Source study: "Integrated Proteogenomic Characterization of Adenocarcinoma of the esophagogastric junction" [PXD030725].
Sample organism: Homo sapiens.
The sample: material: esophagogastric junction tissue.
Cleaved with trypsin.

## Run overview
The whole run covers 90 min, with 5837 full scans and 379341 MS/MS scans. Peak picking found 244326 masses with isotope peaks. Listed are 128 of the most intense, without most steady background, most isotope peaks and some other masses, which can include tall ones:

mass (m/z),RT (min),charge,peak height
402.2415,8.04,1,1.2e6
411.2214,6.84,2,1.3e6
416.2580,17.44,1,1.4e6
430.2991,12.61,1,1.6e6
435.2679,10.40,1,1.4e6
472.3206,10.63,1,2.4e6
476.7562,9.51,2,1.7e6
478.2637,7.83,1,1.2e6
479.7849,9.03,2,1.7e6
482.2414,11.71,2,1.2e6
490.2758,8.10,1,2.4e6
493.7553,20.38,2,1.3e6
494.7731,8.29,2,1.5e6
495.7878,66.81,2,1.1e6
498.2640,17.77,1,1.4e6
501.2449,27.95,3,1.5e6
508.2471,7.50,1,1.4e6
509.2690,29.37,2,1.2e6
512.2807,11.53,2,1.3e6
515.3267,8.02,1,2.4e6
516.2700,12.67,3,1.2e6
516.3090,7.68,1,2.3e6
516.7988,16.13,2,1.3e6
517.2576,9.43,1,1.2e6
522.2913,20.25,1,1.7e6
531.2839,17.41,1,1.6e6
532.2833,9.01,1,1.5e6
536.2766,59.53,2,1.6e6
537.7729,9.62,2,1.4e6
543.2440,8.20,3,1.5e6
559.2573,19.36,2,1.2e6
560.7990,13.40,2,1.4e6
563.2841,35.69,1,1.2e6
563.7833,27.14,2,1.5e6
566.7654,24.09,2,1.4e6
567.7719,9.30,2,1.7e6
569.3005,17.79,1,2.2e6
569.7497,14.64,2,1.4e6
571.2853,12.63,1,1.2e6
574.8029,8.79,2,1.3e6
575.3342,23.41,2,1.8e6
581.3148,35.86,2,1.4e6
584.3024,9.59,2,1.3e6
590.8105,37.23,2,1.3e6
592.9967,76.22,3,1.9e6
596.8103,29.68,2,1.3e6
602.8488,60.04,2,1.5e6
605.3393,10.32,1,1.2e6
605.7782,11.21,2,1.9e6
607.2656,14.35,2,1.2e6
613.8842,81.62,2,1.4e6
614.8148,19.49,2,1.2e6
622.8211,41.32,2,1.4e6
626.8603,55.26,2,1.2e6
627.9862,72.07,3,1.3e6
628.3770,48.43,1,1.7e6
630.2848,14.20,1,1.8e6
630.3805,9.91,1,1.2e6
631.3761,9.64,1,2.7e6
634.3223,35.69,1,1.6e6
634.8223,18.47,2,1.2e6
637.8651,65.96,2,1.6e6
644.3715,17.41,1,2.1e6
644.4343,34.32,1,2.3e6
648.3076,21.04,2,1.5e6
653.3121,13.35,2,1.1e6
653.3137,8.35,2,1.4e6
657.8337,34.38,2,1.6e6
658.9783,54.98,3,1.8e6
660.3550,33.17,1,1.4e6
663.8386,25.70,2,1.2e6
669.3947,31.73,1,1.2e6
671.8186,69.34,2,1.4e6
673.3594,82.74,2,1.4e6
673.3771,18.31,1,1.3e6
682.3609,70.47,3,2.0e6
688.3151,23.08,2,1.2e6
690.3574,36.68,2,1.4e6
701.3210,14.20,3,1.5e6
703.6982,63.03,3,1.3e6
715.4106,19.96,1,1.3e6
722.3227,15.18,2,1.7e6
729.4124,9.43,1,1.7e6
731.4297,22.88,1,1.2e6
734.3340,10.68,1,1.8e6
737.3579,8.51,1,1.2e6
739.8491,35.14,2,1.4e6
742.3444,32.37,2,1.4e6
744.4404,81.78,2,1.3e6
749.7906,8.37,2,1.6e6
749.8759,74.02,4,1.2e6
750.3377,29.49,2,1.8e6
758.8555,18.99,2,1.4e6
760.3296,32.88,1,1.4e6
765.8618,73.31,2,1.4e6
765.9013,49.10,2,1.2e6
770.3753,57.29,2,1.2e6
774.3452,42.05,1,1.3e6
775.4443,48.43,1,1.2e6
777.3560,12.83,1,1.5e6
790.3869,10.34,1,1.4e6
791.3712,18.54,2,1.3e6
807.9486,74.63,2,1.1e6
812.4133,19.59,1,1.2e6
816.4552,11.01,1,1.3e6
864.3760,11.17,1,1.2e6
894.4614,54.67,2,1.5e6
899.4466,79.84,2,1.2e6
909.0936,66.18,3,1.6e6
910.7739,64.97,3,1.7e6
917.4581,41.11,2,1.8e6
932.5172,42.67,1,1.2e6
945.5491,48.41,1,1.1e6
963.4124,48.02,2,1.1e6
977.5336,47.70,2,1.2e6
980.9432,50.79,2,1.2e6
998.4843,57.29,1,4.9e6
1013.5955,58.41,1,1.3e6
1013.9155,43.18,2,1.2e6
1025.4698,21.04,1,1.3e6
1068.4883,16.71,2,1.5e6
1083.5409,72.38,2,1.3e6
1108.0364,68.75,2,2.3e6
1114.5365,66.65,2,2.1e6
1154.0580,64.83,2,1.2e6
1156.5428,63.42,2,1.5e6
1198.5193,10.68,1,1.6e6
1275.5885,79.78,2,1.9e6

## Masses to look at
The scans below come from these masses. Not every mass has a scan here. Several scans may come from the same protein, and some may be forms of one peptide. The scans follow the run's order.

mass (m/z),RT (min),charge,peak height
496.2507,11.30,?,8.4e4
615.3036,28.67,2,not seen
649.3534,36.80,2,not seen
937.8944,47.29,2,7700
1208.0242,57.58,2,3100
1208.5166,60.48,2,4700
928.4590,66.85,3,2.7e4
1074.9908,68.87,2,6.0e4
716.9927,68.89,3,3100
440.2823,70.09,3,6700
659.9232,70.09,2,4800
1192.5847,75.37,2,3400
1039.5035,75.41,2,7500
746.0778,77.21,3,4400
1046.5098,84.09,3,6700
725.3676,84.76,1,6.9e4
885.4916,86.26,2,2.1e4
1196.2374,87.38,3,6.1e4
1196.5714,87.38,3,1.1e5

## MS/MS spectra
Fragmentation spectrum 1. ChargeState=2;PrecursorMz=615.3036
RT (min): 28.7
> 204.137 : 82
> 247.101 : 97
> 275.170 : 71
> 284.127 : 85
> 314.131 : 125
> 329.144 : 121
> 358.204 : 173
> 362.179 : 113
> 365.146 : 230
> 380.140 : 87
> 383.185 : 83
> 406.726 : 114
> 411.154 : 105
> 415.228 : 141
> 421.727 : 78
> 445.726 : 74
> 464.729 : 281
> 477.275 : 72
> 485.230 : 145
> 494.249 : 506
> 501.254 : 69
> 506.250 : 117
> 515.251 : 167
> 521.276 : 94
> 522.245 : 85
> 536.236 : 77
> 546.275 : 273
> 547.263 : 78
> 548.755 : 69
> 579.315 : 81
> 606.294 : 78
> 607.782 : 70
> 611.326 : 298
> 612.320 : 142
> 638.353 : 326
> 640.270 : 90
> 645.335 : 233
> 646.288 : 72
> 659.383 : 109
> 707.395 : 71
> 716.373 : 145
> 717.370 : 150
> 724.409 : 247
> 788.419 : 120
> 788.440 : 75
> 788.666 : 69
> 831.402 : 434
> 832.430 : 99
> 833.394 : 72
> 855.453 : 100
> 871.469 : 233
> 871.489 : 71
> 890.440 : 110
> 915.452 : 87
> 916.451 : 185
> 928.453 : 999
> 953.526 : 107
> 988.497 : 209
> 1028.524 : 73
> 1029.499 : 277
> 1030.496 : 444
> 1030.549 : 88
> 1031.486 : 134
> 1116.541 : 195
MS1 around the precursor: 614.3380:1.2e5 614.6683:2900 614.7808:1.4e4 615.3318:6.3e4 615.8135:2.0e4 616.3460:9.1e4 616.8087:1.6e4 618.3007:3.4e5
Fragment ions: no ion series assigned
Shortlist: no reliable match

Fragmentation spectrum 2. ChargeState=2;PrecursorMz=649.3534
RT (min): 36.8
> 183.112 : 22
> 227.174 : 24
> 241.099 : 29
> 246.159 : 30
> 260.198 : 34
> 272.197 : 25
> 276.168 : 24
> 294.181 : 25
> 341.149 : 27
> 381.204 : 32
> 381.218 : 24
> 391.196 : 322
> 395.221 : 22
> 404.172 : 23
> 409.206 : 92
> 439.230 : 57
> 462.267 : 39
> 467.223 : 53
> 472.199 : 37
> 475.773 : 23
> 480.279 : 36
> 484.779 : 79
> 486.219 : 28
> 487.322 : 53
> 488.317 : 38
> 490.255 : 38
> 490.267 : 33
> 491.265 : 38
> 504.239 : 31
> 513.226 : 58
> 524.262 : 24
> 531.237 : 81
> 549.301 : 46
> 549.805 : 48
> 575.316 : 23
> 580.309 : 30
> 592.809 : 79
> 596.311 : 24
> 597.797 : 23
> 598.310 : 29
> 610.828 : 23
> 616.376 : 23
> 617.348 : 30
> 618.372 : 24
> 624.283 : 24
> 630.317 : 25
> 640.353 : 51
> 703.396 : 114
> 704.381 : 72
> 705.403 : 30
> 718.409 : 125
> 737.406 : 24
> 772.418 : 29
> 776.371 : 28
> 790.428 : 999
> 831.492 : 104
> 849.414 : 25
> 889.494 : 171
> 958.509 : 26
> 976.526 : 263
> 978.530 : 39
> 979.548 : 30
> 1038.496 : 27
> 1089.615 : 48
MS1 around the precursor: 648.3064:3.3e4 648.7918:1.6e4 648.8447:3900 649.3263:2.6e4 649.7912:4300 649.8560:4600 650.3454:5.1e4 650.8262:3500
Fragment ions: y2 260.20; y4 487.32; y6 703.40; y7 790.43; y8 889.49; y9 976.53; y10 1089.62; b4 409.21; b10 1038.50; y7-H2O 772.42; y9-H2O 958.51; b4-H2O 391.20; b5-H2O 490.27; a3 294.18
Shortlist:
  (pyro)-EPISVSSEQVLK (70%)
  something else (30%)
Protein: Carbonic anhydrase 2 (CA2, P00918), if the peptide is right

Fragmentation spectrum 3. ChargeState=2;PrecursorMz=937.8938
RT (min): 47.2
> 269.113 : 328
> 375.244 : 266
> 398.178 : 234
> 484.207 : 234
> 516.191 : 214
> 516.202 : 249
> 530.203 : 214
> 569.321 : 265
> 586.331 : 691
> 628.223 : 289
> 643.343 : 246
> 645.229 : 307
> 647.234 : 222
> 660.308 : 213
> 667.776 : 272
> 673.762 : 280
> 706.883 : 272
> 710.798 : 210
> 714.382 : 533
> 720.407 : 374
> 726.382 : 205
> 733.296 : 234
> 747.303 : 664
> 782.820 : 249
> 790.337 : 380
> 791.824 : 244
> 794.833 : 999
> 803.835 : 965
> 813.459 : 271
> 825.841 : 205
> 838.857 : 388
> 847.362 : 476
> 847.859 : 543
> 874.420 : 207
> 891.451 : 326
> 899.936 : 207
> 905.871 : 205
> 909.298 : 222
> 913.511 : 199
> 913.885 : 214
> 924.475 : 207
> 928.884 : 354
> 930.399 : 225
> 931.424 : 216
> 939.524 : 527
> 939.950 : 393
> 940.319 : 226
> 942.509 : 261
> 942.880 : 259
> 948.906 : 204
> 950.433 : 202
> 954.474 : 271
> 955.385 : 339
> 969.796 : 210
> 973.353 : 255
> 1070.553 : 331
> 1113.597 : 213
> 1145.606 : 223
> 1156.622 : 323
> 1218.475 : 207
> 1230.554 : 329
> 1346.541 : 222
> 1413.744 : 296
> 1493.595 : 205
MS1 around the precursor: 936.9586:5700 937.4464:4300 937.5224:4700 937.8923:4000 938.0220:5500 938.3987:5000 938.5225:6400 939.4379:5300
Fragment ions: no ion series assigned
Shortlist: not identified

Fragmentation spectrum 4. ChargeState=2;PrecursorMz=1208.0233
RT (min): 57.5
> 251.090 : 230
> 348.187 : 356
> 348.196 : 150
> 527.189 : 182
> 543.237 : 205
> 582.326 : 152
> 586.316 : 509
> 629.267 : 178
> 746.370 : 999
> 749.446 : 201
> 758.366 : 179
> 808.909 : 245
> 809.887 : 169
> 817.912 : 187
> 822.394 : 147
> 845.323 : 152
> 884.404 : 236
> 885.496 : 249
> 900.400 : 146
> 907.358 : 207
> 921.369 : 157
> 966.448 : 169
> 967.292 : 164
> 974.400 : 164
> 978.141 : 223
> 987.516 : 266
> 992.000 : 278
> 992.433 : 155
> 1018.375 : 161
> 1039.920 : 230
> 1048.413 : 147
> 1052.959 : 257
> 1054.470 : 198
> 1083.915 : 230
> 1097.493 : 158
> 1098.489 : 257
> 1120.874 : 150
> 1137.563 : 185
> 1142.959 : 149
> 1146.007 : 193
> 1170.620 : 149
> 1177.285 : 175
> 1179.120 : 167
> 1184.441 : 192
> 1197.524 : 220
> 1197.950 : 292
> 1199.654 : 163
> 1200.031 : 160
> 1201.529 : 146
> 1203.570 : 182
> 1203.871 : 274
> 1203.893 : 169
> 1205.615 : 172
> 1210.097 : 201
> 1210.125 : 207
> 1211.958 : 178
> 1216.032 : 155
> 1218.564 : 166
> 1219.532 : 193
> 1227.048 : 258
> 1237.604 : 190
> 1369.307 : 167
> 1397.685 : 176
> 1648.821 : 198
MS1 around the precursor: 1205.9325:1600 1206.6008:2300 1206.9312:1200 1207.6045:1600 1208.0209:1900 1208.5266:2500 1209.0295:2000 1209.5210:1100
Fragment ions: y4 348.19; y8 746.37; y12 1219.53; y20^2+ 1052.96; b5 629.27; b7 921.37; b8 992.43; y12-H2O 1201.53; b8-H2O 974.40
Shortlist:
  FYFNGEYAGFDETQPTAESGGK (90%)
Protein: Phosphoserine phosphatase (PSPH, P78330)

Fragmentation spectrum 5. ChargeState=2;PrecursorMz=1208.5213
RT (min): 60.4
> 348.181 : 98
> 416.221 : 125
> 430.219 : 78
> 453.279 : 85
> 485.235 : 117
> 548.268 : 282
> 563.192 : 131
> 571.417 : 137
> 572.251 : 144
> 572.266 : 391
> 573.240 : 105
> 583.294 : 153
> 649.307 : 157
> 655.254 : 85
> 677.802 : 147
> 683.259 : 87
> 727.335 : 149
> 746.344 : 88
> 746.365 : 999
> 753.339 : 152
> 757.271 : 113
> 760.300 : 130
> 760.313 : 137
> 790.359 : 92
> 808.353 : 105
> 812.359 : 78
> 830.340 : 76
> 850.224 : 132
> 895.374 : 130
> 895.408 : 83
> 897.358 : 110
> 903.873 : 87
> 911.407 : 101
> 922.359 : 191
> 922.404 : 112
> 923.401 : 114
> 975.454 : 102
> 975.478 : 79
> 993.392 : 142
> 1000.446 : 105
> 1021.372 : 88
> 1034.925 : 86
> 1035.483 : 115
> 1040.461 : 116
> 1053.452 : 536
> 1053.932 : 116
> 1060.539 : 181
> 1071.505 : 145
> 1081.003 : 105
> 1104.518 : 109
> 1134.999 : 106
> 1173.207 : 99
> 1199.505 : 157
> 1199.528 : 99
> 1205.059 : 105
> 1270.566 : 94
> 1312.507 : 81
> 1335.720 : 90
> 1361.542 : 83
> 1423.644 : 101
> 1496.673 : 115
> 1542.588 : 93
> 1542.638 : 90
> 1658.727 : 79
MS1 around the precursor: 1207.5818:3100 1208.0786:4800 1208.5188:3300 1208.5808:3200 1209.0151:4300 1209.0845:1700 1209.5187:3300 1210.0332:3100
Relative to scan 4, this peptide measures about 1.00 Da heavier. Shared peaks include scan 4's y4 and y8. Moved by the same mass, divided by the ion's charge: scan 4's b7 to 922.36, y20^2+ to 1053.45.
Fragment ions: y4 348.18; y6 548.27; y7 649.31; y8 746.37; y10 975.48; y11 1104.52; y14 1423.64; y18^2+ 922.40; y20^2+ 1053.45; y21^2+ 1135.00; b4 573.24; b7 922.36; b8 993.39; b11 1312.51; b13 1542.59; a3 430.22; prec-H2O^2+ 1199.51
Shortlist:
  FYFN(deam)GEYAGFDETQPTAESGGK (80%)
  something else (20%)
Protein: Phosphoserine phosphatase (PSPH, P78330), if the peptide is right

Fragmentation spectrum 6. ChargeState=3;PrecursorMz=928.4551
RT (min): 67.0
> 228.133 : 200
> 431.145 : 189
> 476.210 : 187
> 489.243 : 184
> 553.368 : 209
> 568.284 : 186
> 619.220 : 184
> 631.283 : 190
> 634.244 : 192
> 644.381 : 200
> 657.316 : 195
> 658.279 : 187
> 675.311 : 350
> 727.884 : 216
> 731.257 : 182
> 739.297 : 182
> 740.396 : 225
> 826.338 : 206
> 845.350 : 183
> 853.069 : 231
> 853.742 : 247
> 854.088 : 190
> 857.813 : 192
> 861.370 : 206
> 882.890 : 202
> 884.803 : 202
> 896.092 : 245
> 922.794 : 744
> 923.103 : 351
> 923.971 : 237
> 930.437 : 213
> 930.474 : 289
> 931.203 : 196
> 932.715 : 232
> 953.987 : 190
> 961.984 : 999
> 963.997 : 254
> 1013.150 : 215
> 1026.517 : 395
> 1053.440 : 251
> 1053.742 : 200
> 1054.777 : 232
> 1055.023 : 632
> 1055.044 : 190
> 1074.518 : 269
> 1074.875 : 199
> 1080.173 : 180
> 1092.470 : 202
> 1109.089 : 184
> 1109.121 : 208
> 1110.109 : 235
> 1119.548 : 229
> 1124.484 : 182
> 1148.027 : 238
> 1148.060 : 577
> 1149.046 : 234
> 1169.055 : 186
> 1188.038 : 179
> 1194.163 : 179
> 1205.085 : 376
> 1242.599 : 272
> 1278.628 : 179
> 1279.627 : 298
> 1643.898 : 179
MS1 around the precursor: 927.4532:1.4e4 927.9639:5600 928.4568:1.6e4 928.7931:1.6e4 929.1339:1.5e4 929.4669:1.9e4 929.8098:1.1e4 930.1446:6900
Fragment ions: y12^2+ 727.88; y16^2+ 961.98; y17^2+ 1026.52; y18^2+ 1055.02; y19^2+ 1119.55; y20^2+ 1148.06; y21^2+ 1205.09; y22^2+ 1278.63; b2 228.13; b4 489.24; b6 675.31; b8 861.37; b6-NH3 658.28; prec-NH3^3+ 922.79
Shortlist:
  LNFNGEGEPEELMVDNWRPAQPLK (90%)
Protein: Carbonic anhydrase 2 (CA2, P00918)

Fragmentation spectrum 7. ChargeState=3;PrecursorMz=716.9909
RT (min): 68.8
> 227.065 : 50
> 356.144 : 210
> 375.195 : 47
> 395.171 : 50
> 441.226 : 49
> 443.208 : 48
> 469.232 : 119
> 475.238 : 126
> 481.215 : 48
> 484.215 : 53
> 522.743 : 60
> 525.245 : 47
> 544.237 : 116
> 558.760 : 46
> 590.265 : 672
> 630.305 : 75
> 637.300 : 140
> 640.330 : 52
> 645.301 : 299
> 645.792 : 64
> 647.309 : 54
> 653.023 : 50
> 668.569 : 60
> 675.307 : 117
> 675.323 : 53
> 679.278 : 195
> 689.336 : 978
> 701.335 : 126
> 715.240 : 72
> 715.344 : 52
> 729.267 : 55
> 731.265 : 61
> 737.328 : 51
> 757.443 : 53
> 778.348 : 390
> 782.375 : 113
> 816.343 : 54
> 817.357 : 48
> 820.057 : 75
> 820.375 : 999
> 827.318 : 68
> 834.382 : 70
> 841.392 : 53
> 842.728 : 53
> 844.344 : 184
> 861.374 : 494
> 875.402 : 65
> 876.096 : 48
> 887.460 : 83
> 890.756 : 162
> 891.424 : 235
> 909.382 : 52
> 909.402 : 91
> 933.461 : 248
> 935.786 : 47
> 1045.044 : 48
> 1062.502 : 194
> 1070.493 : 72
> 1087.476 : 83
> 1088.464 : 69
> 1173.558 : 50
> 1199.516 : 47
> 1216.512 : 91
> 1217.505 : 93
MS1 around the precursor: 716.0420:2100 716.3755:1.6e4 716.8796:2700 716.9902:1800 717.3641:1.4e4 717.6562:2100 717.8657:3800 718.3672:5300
Fragment ions: y3 475.24; y4 590.27; y5 689.34; y6 820.38; y7 933.46; y8 1062.50; b6 675.31; b8 861.37; b10 1087.48; b11 1216.51; b8-NH3 844.34; EPE internal 356.14; PEEL internal 469.23; b11 isotope 1217.51
Shortlist:
  LNFNGEGEPEELMVDNWR (99%)
Protein: Carbonic anhydrase 2 (CA2, P00918)

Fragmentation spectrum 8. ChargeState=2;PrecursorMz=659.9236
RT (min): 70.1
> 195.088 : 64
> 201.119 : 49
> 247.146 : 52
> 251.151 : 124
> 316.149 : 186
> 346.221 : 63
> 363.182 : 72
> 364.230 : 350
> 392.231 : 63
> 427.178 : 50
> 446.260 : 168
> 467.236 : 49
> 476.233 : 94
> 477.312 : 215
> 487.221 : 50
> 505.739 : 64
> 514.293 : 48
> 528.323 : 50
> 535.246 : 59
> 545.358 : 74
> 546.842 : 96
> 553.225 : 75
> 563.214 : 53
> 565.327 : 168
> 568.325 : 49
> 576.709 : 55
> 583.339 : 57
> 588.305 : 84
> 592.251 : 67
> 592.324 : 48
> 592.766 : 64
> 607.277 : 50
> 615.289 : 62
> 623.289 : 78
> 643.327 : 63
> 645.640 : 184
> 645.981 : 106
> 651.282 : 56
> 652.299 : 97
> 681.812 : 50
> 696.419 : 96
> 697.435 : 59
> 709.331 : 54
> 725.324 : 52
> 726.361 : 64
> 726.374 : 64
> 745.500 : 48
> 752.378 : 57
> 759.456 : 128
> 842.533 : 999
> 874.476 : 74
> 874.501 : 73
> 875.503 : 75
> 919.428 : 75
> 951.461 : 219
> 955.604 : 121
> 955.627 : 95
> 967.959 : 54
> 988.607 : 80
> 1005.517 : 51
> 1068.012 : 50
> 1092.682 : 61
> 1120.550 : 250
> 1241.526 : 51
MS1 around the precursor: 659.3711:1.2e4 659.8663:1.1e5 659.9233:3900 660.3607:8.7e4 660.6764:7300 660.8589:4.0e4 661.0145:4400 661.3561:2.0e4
Fragment ions: y5 545.36; y8 842.53; y9 955.63; y10 1092.68; y10^2+ 546.84; b3 364.23; b4 477.31; b9 988.61; b3-H2O 346.22; PLSLTA internal 583.34
Shortlist:
  LLHLPLSLTALK (90%)
Protein: Leucine-rich repeat-containing protein 1 (LRRC1, Q9BTT6)
Probably mixed in: SLDMDSIIAEVK, 2+, precursor 660.84. Ions: b3 316.15; y4 446.26; y7 759.46; y9 1005.52; y10 1120.55

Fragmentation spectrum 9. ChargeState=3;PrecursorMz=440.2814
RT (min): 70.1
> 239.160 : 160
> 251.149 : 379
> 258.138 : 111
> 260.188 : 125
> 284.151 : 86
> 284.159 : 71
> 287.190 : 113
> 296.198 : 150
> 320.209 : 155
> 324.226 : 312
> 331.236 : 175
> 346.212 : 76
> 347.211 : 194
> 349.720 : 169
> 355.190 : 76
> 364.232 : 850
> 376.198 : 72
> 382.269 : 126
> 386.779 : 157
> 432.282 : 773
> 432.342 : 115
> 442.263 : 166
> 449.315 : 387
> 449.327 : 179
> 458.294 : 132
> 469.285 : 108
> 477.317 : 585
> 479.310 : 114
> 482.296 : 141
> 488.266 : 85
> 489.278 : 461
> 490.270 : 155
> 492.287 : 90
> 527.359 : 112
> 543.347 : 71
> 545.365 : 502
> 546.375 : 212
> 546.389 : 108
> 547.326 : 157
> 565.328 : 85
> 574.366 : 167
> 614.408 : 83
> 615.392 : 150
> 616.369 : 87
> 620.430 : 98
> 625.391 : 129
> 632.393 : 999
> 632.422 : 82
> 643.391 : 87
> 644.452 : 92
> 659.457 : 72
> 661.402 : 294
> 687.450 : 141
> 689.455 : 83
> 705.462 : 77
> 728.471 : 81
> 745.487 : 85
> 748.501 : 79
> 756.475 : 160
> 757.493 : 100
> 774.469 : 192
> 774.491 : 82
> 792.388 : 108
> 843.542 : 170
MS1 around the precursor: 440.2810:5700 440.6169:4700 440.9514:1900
Same neutral mass as scan 8, in a different charge state and at about the same time. Recurring here: that scan's b3, b4 and y5.
Fragment ions: y3 331.24; y4 432.28; y5 545.37; y6 632.39; y7 745.49; b3 364.23; b4 477.32; b4^2+ 239.16; b5 574.37; b6 687.45; b7 774.49; y5-H2O 527.36; b7-H2O 756.48; a5 546.38; a6 659.46; LPL internal 324.23
Shortlist:
  LLHLPLSLTALK (98%)
Protein: Leucine-rich repeat-containing protein 1 (LRRC1, Q9BTT6)

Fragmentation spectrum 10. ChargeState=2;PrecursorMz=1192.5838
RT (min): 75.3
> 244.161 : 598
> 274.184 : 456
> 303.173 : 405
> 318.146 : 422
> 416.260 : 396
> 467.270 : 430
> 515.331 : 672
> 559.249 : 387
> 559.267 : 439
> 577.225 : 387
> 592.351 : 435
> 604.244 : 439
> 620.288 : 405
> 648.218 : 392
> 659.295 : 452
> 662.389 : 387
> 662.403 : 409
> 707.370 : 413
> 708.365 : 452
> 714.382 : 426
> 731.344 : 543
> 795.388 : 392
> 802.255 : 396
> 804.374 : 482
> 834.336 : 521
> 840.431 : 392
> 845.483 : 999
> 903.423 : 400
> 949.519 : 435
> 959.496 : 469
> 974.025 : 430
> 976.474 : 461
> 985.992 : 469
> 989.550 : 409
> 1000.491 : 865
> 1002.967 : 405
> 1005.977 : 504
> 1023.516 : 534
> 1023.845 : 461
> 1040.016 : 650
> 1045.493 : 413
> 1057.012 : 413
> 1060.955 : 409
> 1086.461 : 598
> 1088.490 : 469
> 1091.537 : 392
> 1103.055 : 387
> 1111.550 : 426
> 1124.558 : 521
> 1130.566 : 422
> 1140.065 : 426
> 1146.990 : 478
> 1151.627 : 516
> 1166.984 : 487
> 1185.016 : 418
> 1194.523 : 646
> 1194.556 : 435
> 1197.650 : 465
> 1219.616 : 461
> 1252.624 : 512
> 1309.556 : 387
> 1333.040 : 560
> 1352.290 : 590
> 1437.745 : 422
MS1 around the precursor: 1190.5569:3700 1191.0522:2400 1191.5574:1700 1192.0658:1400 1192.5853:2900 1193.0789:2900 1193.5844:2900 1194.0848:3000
Fragment ions: y2 303.17; y3 416.26; y4 515.33; y5 662.40; y14 1437.75; y16^2+ 840.43; b5 577.23; b7 834.34; b12 1309.56
Shortlist:
  C(cam)LDTSQELSGAFSPSAAFVLQR (90%)
Protein: Fibronectin type III domain-containing protein 3B (FNDC3B, Q53EP0)

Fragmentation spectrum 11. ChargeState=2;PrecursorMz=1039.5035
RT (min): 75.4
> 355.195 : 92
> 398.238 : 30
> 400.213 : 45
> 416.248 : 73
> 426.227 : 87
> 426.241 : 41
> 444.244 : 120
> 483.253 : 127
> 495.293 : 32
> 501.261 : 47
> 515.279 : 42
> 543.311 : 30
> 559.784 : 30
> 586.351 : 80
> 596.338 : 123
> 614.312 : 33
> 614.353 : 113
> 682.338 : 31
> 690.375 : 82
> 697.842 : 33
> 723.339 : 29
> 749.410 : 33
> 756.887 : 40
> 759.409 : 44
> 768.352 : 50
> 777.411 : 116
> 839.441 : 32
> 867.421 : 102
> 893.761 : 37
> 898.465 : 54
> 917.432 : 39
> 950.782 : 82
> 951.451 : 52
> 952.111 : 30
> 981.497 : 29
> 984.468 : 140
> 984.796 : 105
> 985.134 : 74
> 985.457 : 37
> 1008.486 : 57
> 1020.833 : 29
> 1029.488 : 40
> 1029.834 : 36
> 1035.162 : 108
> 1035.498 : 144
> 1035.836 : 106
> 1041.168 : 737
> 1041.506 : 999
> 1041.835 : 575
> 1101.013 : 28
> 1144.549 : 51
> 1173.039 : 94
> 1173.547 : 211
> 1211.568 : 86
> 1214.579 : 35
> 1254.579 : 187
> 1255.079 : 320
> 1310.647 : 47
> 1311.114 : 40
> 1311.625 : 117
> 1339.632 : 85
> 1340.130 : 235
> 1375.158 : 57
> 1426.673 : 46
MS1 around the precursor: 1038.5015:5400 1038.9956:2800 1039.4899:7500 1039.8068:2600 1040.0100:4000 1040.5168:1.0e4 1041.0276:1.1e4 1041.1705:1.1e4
Fragment ions: y6 690.38; y10 1211.57; y11 1310.65; b7 768.35; b8 867.42; y12-H2O^2+ 682.34
Shortlist:
  LFYSADAVC(cam)FDVDSTVIR (60%)
  something else (40%)
Protein: Phosphoserine phosphatase (PSPH, P78330), if the peptide is right

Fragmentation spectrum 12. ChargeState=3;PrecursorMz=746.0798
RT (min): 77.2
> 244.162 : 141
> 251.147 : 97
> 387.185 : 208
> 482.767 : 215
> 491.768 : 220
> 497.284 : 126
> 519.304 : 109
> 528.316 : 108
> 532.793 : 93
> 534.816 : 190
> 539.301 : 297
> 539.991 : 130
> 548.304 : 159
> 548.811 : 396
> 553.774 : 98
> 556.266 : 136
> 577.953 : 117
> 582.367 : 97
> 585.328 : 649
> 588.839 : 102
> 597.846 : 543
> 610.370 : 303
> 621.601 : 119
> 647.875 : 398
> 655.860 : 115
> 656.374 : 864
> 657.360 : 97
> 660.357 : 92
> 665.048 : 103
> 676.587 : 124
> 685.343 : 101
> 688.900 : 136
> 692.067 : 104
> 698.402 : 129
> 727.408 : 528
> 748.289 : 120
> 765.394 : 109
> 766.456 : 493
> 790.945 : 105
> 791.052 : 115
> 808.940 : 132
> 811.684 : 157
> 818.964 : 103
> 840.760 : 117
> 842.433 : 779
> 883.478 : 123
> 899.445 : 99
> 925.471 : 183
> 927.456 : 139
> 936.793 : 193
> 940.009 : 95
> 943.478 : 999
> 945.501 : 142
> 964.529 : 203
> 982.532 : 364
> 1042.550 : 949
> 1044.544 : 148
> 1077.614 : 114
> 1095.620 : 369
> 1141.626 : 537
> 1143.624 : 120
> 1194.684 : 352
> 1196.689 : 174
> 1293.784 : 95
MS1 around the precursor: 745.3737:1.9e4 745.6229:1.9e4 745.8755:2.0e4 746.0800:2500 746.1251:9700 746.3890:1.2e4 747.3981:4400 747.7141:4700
Fragment ions: y2 244.16; y5 528.32; y6 585.33; y7 656.37; y8 727.41; b4 497.28; b5 610.37; b7 766.46; b9 982.53; b9^2+ 491.77; b10 1095.62; b10^2+ 548.30; b11 1194.68; b11^2+ 597.85; y10-NH3 925.47; b9-H2O 964.53; b9-H2O^2+ 482.77; b10-H2O 1077.61; b10-H2O^2+ 539.30; b11-H2O^2+ 588.84; b13-H2O^2+ 688.90; HL internal 251.15; b10^2+ isotope 548.81
Shortlist:
  VFHLLGVDTLVVTNAAGGLNPK as its M+1 isotope (90%)
Protein: Purine nucleoside phosphorylase (PNP, P00491)

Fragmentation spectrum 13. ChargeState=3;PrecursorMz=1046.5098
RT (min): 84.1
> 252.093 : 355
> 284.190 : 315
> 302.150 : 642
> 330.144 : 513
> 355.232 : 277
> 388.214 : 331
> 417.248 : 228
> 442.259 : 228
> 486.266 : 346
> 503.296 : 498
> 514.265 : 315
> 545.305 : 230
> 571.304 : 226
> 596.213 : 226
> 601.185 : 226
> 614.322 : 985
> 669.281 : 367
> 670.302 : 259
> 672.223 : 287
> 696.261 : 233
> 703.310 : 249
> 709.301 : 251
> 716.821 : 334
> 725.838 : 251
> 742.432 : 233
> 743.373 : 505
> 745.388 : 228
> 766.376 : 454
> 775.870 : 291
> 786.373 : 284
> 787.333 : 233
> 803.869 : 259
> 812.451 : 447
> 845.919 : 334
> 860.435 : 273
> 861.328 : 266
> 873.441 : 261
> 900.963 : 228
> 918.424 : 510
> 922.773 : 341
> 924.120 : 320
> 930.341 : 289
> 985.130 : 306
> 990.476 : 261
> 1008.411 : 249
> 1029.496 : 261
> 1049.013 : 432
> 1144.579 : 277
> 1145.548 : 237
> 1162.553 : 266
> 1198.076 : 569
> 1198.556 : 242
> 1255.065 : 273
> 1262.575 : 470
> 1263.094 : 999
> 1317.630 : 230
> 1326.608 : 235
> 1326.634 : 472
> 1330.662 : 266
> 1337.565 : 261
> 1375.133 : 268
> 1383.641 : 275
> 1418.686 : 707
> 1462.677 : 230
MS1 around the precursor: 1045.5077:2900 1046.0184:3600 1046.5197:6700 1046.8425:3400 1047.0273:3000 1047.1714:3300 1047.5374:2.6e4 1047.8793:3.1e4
Fragment ions: y7 812.45; y9^2+ 514.27; y12 1418.69; y13^2+ 766.38; y16^2+ 900.96; y20^2+ 1162.55; y21^2+ 1198.08; y22^2+ 1262.58; y23^2+ 1326.63; b3 302.15; b5 486.27; b6 614.32; b7 743.37; b12 1337.57; y14-NH3^2+ 786.37; y23-H2O^2+ 1317.63; VGLF internal 417.25
Shortlist:
  AVMALQEAC(cam)EAYLVGLFEDTNLC(cam)AIHAK (90%)
Protein: Histone H3.1 (H3C1, P68431)

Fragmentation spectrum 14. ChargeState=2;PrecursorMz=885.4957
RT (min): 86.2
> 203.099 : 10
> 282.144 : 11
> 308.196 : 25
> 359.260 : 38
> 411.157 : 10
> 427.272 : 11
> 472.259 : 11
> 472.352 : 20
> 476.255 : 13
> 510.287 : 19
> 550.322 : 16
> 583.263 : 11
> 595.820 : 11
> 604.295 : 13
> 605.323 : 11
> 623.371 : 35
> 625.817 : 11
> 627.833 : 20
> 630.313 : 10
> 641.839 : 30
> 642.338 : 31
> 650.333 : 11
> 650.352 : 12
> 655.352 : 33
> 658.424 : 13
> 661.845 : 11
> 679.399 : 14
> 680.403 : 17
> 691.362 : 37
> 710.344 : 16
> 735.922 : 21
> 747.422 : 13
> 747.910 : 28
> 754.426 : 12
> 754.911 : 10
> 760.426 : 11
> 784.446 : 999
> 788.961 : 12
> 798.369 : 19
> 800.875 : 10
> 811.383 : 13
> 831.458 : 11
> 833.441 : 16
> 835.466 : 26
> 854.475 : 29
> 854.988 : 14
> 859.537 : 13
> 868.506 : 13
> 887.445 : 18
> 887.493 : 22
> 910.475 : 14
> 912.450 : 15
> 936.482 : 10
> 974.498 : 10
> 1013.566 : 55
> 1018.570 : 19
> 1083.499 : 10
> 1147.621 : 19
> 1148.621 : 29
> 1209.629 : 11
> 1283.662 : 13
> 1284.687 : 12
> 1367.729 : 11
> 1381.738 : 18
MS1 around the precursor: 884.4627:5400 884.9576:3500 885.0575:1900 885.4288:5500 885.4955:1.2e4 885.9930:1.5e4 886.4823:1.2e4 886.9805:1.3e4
Fragment ions: y3 359.26; y4 472.35; y5 658.42; y8 1018.57; y9 1147.62; y12^2+ 735.92; y13^2+ 784.45; b2 203.10; b5 510.29; b6 623.37; b8 912.45; b3-H2O 282.14; PPL internal 308.20; PPLLE internal 550.32
Shortlist:
  TTPPLLEC(cam)VTWIVLK (99%)
Protein: Carbonic anhydrase 2 (CA2, P00918)

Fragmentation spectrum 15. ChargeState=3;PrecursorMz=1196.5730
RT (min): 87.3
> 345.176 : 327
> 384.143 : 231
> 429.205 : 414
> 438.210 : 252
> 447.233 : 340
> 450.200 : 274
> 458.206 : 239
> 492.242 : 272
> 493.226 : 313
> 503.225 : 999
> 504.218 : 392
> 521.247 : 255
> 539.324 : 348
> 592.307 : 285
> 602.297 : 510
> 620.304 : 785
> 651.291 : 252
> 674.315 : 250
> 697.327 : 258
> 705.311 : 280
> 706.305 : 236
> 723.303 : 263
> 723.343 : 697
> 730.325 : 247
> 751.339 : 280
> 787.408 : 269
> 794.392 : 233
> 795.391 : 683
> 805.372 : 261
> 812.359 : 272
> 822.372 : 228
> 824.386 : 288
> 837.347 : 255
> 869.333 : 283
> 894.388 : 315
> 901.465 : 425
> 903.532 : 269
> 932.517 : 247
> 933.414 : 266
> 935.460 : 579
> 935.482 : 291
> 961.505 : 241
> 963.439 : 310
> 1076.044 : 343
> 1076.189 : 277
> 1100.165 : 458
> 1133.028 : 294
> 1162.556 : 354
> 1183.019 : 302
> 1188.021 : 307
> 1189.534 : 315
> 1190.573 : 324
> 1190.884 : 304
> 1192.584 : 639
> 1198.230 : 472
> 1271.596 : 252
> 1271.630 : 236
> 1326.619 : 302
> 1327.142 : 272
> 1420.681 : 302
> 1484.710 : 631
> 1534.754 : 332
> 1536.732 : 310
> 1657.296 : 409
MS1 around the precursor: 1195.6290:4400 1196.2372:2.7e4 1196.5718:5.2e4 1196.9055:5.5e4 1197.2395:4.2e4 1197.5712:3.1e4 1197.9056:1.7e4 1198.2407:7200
Fragment ions: y5 539.32; y14^2+ 795.39; y16^2+ 901.47; y23^2+ 1327.14; y26^2+ 1484.71; b4 450.20; b6 620.30; b7 751.34; b8 822.37; b9 935.46; b11 1192.58; b5-H2O 503.23; b5-NH3 504.22; b6-H2O 602.30; a8 794.39; prec-H2O^3+ 1190.57; prec-NH3^3+ 1190.88; SSAV internal 345.18
Shortlist:
  FQSSAVMALQEAC(cam)EAYLVGLFEDTN(deam)LC(cam)AIHAK (40%)
  FQSSAVMALQEAC(cam)EAYLVGLFEDTNLC(cam)AIHAK as its M+1 isotope (25%)
  something else (35%)
Protein: Histone H3.1 (H3C1, P68431), if the peptide is right

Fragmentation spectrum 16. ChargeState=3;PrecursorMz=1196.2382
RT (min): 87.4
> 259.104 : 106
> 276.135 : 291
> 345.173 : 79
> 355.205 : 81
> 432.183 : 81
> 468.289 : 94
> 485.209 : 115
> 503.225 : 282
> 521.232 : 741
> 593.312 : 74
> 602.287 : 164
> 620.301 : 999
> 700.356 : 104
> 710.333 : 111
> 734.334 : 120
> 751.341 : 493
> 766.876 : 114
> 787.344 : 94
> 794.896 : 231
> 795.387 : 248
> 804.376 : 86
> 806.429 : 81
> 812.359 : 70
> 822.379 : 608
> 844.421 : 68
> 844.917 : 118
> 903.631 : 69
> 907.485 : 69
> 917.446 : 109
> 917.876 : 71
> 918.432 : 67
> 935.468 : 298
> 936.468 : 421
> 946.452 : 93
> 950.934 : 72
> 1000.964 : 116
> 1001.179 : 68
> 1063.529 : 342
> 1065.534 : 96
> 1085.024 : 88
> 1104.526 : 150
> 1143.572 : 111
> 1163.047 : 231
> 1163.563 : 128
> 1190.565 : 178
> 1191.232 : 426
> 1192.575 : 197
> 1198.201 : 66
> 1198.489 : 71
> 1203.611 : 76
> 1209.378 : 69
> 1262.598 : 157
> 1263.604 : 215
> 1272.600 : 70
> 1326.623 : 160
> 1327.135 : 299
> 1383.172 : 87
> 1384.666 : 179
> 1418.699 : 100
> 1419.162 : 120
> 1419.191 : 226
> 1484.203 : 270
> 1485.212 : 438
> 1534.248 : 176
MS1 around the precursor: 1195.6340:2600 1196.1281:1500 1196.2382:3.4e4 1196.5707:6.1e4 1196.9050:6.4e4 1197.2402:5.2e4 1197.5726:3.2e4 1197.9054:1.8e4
Against scan 13, the neutral mass is about 449.19 Da heavier. Recurring here: scan 13's y12, y22^2+ and y23^2+. Moved by the same mass: that scan's b3 to 751.34 (b7 here), b5 to 935.47 (b9 here), b6 to 1063.53 (b10 here), b7 to 1192.58 (b11 here).
Fragment ions: y3 355.21; y4 468.29; y12 1418.70; y14^2+ 794.90; y15^2+ 844.42; y22^2+ 1262.60; y23^2+ 1326.62; y24^2+ 1383.17; y26^2+ 1484.20; y30^3+ 1104.53; b2 276.14; b5 521.23; b6 620.30; b7 751.34; b8 822.38; b9 935.47; b10 1063.53; b11 1192.58; b12 1263.60; b2-NH3 259.10; b4-H2O 432.18; b5-H2O 503.23; b6-H2O 602.29; b8-H2O 804.38; b9-H2O 917.45; b9-NH3 918.43; prec-NH3^3+ 1190.57; y15^2+ isotope 844.92; y23^2+ isotope 1327.14
Shortlist:
  FQSSAVMALQEAC(cam)EAYLVGLFEDTNLC(cam)AIHAK (90%)
Protein: Histone H3.1 (H3C1, P68431)

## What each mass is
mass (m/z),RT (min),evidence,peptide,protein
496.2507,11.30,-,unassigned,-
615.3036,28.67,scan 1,unassigned,-
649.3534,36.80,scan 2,(pyro)-EPISVSSEQVLK (uncertain),"CA2, if the peptide is right"
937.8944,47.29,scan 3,unassigned,-
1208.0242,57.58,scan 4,FYFNGEYAGFDETQPTAESGGK,PSPH
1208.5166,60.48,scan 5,FYFN(deam)GEYAGFDETQPTAESGGK (uncertain),"PSPH, if the peptide is right"
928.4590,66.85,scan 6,LNFNGEGEPEELMVDNWRPAQPLK,CA2
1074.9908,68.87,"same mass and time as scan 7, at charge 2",LNFNGEGEPEELMVDNWR,CA2
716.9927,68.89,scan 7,LNFNGEGEPEELMVDNWR,CA2
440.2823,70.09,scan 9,LLHLPLSLTALK,LRRC1
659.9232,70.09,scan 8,LLHLPLSLTALK,LRRC1
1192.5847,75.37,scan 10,C(cam)LDTSQELSGAFSPSAAFVLQR,FNDC3B
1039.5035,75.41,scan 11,LFYSADAVC(cam)FDVDSTVIR (uncertain),"PSPH, if the peptide is right"
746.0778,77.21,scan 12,VFHLLGVDTLVVTNAAGGLNPK as its M+1 isotope,PNP
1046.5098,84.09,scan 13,AVMALQEAC(cam)EAYLVGLFEDTNLC(cam)AIHAK,H3C1
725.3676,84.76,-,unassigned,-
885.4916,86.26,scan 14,TTPPLLEC(cam)VTWIVLK,CA2
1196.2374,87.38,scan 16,FQSSAVMALQEAC(cam)EAYLVGLFEDTNLC(cam)AIHAK,H3C1
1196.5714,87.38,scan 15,FQSSAVMALQEAC(cam)EAYLVGLFEDTN(deam)LC(cam)AIHAK (only a guess),"H3C1, if the peptide is right"

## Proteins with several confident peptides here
- Scans 6, 7 and 14: 3 peptides of Carbonic anhydrase 2 (CA2, P00918). These scans cover residues 198-212 and 228-251 of its 260 residues. Scan 2 may belong here too.
- Scans 13 and 16: 2 peptides of Histone H3.1 (H3C1, P68431). These scans cover residues 85-116 of its 136 residues. Scan 15 may belong here too.